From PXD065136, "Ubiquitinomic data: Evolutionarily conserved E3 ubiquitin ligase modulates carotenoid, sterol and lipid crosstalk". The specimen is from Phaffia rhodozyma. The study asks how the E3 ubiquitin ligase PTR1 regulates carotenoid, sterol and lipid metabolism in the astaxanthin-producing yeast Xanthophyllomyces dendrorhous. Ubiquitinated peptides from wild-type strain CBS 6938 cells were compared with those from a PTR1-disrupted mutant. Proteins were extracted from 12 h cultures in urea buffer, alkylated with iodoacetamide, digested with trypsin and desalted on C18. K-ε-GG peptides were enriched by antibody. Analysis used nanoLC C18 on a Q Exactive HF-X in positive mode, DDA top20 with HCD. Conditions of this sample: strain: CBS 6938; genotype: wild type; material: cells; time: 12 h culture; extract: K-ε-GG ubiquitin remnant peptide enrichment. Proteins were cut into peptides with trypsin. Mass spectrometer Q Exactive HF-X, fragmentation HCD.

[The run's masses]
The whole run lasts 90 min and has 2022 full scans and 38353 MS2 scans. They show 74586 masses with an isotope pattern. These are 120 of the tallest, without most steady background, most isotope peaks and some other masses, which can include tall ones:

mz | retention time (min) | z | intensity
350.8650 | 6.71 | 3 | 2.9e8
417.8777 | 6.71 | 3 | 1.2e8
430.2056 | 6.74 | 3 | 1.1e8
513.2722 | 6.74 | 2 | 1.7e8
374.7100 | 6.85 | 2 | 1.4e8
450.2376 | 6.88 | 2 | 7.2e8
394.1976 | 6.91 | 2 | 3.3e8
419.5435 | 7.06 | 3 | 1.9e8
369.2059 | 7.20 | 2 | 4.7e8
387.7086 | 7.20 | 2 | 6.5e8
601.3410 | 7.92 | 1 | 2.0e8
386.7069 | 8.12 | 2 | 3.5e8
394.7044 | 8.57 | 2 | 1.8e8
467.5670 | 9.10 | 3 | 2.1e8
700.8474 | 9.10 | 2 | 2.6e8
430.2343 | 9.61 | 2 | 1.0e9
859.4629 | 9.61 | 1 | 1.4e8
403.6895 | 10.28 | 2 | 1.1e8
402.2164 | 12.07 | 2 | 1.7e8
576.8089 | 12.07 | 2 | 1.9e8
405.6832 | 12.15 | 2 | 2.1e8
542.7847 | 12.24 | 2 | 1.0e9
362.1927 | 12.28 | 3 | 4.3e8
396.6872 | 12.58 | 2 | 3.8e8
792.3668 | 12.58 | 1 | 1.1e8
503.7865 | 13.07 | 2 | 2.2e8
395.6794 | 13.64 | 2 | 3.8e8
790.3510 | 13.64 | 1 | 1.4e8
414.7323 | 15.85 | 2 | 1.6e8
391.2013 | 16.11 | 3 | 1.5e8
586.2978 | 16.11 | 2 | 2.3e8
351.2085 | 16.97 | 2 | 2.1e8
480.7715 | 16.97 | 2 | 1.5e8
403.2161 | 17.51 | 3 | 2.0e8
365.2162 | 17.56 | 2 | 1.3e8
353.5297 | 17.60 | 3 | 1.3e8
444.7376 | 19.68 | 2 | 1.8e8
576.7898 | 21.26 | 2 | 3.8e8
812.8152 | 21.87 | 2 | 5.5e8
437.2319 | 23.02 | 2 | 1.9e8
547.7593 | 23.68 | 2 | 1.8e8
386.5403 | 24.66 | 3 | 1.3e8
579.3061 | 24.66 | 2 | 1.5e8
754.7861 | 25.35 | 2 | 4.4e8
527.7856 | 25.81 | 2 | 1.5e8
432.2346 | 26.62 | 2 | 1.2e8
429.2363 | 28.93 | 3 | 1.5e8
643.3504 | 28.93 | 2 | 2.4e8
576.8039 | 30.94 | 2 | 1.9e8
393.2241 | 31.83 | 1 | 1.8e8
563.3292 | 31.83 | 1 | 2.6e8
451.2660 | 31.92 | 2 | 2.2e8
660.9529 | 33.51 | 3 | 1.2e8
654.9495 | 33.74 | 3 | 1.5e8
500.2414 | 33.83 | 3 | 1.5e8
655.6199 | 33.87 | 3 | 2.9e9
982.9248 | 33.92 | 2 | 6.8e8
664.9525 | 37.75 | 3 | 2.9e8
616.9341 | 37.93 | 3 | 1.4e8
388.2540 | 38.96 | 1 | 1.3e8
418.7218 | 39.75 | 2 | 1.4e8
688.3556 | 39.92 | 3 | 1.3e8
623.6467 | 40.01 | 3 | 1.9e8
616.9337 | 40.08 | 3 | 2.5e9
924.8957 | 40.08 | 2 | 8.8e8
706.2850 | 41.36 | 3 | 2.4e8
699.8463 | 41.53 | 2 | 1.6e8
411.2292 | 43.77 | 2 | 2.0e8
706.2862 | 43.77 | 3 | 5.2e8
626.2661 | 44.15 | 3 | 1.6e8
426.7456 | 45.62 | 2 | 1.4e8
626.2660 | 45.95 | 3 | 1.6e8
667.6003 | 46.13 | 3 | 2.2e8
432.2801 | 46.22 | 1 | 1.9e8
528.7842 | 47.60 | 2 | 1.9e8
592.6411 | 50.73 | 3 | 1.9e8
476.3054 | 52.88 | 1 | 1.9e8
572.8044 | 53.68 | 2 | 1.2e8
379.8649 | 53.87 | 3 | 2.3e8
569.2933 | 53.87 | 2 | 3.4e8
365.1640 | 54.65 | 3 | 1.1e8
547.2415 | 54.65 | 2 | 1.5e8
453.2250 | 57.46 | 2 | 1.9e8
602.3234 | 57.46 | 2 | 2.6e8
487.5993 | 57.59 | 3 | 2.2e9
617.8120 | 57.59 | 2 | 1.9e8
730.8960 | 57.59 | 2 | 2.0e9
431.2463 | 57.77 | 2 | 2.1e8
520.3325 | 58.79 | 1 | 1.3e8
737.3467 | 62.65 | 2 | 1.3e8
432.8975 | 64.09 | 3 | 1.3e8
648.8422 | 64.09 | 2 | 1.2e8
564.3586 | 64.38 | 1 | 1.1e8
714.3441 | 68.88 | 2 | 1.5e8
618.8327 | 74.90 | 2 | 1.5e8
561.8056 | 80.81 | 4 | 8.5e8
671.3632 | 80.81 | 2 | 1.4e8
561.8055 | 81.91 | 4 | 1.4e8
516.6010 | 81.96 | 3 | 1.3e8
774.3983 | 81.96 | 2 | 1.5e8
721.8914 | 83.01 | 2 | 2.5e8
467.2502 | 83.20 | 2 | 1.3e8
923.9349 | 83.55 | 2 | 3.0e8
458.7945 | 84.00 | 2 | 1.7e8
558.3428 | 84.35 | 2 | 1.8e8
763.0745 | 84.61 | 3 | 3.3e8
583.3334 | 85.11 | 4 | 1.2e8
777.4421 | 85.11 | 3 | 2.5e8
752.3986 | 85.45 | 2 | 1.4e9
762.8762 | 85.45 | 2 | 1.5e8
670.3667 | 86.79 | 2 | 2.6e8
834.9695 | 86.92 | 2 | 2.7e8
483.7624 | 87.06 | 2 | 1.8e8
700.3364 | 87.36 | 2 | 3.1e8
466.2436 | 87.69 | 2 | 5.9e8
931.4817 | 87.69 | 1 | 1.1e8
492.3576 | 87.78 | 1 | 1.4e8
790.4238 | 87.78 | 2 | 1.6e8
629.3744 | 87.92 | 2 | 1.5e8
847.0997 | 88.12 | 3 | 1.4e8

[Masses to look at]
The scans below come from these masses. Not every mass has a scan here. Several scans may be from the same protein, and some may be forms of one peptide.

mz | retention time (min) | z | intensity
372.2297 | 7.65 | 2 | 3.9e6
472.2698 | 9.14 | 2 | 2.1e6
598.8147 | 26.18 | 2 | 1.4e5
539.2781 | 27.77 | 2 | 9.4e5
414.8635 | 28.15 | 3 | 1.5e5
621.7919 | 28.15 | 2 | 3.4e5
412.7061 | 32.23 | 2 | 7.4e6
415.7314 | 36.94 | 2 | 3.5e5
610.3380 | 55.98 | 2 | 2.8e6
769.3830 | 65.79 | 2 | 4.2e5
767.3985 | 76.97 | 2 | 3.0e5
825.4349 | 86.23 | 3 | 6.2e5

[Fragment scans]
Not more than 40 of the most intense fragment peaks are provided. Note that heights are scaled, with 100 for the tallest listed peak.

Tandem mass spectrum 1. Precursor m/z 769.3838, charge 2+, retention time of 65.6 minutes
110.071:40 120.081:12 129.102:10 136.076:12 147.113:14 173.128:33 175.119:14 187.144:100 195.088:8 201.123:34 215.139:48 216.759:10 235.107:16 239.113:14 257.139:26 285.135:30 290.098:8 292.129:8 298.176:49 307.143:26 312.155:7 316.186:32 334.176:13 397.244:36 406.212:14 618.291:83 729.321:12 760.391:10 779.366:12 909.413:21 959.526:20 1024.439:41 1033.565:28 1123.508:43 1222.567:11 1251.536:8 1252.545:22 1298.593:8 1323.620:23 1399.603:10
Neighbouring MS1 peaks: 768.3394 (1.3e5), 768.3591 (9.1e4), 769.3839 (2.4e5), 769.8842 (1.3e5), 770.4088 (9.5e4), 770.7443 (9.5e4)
Peptide: TITVVDYQPDVC(+57.02)K
Match confidence: 0.99
From: Ca2-dependent lipid-binding protein CLB1/vesicle protein vp115/Granuphilin A, contains C2 domain (A0A0F7STR5, Phaffia rhodozyma)
Matched peaks: 129.102 is y1-H2O, 136.076 is imm(Y), 147.113 is y1, 173.128 is internal TV-CO, 187.144 is a2, 201.123 is internal TV, 215.139 is b2, 292.129 is internal YQ, 298.176 is b3-H2O, 307.143 is y2, 312.155 is internal PDV, 316.186 is b3, 397.244 is b4-H2O, 406.212 is y3, 618.291 is y5, 729.321 is y6-NH3, 909.413 is y7, 1024.439 is y8, 1123.508 is y9, 1222.567 is y10, 1323.620 is y11

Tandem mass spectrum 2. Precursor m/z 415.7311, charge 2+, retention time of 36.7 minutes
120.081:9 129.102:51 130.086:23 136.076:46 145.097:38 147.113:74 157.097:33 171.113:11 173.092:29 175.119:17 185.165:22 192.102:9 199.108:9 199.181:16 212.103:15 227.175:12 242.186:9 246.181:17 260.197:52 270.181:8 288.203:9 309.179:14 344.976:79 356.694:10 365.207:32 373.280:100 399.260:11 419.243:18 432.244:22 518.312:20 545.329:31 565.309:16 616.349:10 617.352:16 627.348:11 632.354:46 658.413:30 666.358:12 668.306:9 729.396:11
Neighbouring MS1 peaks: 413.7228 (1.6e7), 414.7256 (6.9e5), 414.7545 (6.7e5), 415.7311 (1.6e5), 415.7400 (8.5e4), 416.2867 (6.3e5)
Peptide: TPNVMLR
Match confidence: 0.99
From: Ca2-dependent lipid-binding protein CLB1/vesicle protein vp115/Granuphilin A, contains C2 domain (A0A0F7STR5, Phaffia rhodozyma)
Matched peaks: 171.113 is a2, 175.119 is y1, 199.108 is b2, 288.203 is y2, 356.694 is y6-NH3++, 365.207 is y6++, 419.243 is y3, 518.312 is y4, 632.354 is y5

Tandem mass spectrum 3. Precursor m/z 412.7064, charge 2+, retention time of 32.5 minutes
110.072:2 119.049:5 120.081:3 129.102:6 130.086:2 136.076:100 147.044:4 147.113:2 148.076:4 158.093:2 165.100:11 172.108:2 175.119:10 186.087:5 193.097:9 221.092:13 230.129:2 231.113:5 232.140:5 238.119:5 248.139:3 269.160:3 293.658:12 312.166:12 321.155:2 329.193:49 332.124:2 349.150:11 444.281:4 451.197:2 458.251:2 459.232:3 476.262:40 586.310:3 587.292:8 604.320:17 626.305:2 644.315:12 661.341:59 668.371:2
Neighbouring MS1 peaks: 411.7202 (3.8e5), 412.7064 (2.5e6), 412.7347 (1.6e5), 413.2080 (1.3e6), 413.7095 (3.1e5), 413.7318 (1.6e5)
Peptide: YGQFPGR
Match confidence: 0.99
From: 60S ribosomal protein L36 (A0A0F7SLD4, Phaffia rhodozyma)
Matched peaks: 120.081 is imm(F), 136.076 is imm(Y), 158.093 is y1-NH3, 175.119 is y1, 186.087 is internal GQ, 193.097 is a2, 221.092 is b2, 232.140 is y2, 312.166 is y3-NH3, 321.155 is a3, 329.193 is y3, 332.124 is b3-NH3, 349.150 is b3, 458.251 is y4-H2O, 459.232 is y4-NH3, 476.262 is y4, 587.292 is y5-NH3, 604.320 is y5, 644.315 is y6-NH3, 661.341 is y6

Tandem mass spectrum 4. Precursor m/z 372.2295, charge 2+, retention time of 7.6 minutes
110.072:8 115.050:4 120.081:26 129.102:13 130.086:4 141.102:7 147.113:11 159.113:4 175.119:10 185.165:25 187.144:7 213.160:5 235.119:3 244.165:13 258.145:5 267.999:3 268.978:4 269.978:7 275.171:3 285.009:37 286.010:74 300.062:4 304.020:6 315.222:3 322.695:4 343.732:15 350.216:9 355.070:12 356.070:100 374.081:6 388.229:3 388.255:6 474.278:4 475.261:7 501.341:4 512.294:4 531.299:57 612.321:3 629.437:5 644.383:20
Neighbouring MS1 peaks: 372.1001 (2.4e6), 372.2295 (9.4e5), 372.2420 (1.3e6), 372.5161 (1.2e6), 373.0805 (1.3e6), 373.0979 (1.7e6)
Peptide: not identified

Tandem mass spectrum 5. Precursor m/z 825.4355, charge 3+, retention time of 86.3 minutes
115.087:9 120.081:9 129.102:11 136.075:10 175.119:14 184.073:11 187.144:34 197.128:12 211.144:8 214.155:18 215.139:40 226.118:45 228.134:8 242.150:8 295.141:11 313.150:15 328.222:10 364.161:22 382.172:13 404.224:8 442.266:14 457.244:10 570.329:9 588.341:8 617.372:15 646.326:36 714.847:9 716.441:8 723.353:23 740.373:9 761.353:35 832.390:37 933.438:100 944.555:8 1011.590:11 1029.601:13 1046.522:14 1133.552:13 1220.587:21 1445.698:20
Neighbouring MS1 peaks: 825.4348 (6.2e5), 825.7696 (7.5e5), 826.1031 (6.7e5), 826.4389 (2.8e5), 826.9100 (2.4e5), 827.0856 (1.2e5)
Peptide: TLLNPLYTLPQSSITADNQTQR
Match confidence: 0.99
From: FOG: FHA domain (A0A0F7SUG3, Phaffia rhodozyma)
Matched peaks: 136.075 is imm(Y), 175.119 is y1, 187.144 is a2, 197.128 is b2-H2O, 211.144 is internal PL, 215.139 is b2, 226.118 is internal PQ, 228.134 is internal LN, 295.141 is internal PQS-H2O, 313.150 is internal PQS, 328.222 is b3, 404.224 is y3, 442.266 is b4, 588.341 is internal PLYTL, 646.326 is y5, 723.353 is y13++, 761.353 is y6, 832.390 is y7, 933.438 is y8, 1011.590 is b9-H2O, 1029.601 is b9, 1046.522 is y9, 1133.552 is y10, 1220.587 is y11, 1445.698 is y13

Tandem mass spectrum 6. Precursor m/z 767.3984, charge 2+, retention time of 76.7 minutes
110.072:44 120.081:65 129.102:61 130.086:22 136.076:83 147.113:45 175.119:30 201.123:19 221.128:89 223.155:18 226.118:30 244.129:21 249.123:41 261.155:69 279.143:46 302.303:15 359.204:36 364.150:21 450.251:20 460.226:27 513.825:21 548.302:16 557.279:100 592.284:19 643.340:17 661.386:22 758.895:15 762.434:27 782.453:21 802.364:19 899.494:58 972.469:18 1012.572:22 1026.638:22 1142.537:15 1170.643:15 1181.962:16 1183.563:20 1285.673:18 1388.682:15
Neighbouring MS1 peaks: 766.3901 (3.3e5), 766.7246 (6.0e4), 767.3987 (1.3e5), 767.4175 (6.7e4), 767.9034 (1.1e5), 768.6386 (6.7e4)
Peptide: TFDSALHTLSSINK
Match confidence: 0.99
From: Kinetochore Mis14 (A0A0F7SP84, Phaffia rhodozyma)
Matched peaks: 110.072 is imm(H), 120.081 is imm(F), 129.102 is y1-H2O, 130.086 is y1-NH3, 147.113 is y1, 201.123 is internal LS, 221.128 is a2, 244.129 is y2-NH3, 249.123 is b2, 261.155 is y2, 364.150 is b3, 450.251 is y8++, 548.302 is y5, 643.340 is y12++, 661.386 is y6, 762.434 is y7, 899.494 is y8, 1012.572 is y9, 1142.537 is b11-H2O, 1170.643 is y11, 1285.673 is y12

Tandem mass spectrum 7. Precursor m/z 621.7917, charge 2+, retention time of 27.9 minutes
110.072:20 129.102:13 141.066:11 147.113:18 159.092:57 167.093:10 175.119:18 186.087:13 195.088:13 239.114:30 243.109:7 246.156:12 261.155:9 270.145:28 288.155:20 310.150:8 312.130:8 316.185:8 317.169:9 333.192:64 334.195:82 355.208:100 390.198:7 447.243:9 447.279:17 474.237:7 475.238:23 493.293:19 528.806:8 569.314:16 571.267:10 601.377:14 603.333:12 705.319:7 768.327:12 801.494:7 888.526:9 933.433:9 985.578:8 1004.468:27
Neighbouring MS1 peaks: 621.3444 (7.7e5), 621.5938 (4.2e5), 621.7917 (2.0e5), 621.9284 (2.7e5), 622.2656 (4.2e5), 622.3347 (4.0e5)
Peptide: THAEVWEEGGK
Match confidence: 0.99
From: FOG: FHA domain (A0A0F7SUG3, Phaffia rhodozyma)
Matched peaks: 110.072 is imm(H), 129.102 is y1-H2O, 147.113 is y1, 159.092 is imm(W), 239.114 is b2, 261.155 is y3, 310.150 is b3, 390.198 is y4, 571.267 is y10++, 705.319 is y6, 933.433 is y8, 1004.468 is y9

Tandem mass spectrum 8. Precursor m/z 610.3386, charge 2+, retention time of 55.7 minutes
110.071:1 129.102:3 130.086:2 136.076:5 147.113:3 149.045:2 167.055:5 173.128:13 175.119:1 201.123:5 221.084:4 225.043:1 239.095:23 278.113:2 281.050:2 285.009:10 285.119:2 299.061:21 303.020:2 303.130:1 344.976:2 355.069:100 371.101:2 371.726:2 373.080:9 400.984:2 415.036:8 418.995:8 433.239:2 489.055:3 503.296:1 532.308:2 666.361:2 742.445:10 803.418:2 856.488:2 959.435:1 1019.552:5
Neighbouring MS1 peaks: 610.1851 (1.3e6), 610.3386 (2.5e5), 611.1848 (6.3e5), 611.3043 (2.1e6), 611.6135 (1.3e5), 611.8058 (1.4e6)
Peptide: TVYNPLVQGTK
Match confidence: 0.99
From: Ca2-dependent lipid-binding protein CLB1/vesicle protein vp115/Granuphilin A, contains C2 domain (A0A0F7STR5, Phaffia rhodozyma)
Matched peaks: 129.102 is y1-H2O, 130.086 is y1-NH3, 136.076 is imm(Y), 147.113 is y1, 173.128 is a2, 201.123 is b2, 371.726 is y7++, 433.239 is y4, 532.308 is y5, 742.445 is y7, 856.488 is y8, 1019.552 is y9

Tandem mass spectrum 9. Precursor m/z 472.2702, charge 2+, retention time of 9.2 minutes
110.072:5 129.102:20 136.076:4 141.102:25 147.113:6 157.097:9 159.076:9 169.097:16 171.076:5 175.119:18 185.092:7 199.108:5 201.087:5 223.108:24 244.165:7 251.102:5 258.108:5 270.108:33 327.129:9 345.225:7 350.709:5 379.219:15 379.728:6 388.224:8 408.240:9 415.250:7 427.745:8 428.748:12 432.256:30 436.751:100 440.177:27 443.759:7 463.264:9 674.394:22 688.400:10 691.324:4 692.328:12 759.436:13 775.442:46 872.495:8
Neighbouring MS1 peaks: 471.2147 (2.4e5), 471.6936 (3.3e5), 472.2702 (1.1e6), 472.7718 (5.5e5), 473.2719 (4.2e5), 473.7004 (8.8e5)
Peptide: APTK(+114.04)SGLR
Match confidence: 0.99
From: 60S ribosomal protein L36 (A0A0F7SLD4, Phaffia rhodozyma)
Matched peaks: 141.102 is a2, 169.097 is b2, 175.119 is y1, 199.108 is internal PT, 345.225 is y3, 379.219 is y6-H2O++, 388.224 is y6++, 427.745 is y7-H2O++, 432.256 is y4, 436.751 is y7++, 463.264 is prec-H2O++, 674.394 is y5, 775.442 is y6, 872.495 is y7

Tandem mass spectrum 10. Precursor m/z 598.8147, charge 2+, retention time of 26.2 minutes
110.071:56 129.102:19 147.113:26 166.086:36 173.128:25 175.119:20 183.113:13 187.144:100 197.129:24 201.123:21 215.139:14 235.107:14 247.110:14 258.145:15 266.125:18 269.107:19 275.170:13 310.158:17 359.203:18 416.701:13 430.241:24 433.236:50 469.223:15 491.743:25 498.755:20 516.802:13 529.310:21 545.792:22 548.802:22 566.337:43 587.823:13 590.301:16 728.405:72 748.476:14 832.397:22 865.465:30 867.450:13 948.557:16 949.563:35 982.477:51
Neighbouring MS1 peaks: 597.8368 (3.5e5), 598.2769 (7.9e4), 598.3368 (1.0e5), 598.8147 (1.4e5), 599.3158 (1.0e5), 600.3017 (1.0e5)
Peptide: SLMHQAVAPSR
Match confidence: 0.99
From: Uncharacterized conserved protein (A0A0F7SJC4, Phaffia rhodozyma)
Matched peaks: 110.071 is imm(H), 173.128 is a2, 175.119 is y1, 183.113 is b2-H2O, 201.123 is b2, 359.203 is y3, 430.241 is y4, 433.236 is y8++, 469.223 is b4, 498.755 is y9++, 529.310 is y5, 590.301 is prec-NH3++, 728.405 is y7, 865.465 is y8

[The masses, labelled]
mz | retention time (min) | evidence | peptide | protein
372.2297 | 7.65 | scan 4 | unknown | -
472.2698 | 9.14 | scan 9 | APTK(+114.04)SGLR | 60S ribosomal protein L36 (A0A0F7SLD4)
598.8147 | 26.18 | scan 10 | SLMHQAVAPSR | Uncharacterized conserved protein (A0A0F7SJC4)
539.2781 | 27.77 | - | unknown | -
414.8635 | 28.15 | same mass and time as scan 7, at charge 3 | THAEVWEEGGK | FOG: FHA domain (A0A0F7SUG3)
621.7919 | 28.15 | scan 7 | THAEVWEEGGK | FOG: FHA domain (A0A0F7SUG3)
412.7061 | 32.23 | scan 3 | YGQFPGR | 60S ribosomal protein L36 (A0A0F7SLD4)
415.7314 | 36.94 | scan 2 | TPNVMLR | Ca2-dependent lipid-binding protein CLB1/vesicle protein vp115/Granuphilin A, contains C2 domain (A0A0F7STR5)
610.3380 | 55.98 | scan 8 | TVYNPLVQGTK | Ca2-dependent lipid-binding protein CLB1/vesicle protein vp115/Granuphilin A, contains C2 domain (A0A0F7STR5)
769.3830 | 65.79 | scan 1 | TITVVDYQPDVC(+57.02)K | Ca2-dependent lipid-binding protein CLB1/vesicle protein vp115/Granuphilin A, contains C2 domain (A0A0F7STR5)
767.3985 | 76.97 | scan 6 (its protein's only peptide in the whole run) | TFDSALHTLSSINK | Kinetochore Mis14 (A0A0F7SP84) (rests on one peptide)
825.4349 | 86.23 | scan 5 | TLLNPLYTLPQSSITADNQTQR | FOG: FHA domain (A0A0F7SUG3)

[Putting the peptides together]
- Scans 1, 2 and 8: 3 peptides of Ca2-dependent lipid-binding protein CLB1/vesicle protein vp115/Granuphilin A, contains C2 domain (A0A0F7STR5, Phaffia rhodozyma). These scans cover residues 604-610, 1167-1177 and 1288-1300 of its 1450 residues.
- Scans 3 and 9: 2 peptides of 60S ribosomal protein L36 (A0A0F7SLD4, Phaffia rhodozyma). These scans cover residues 2-16 of its 102 residues.
- Scans 5 and 7: 2 peptides of FOG: FHA domain (A0A0F7SUG3, Phaffia rhodozyma). These scans cover residues 80-90 and 709-730 of its 869 residues.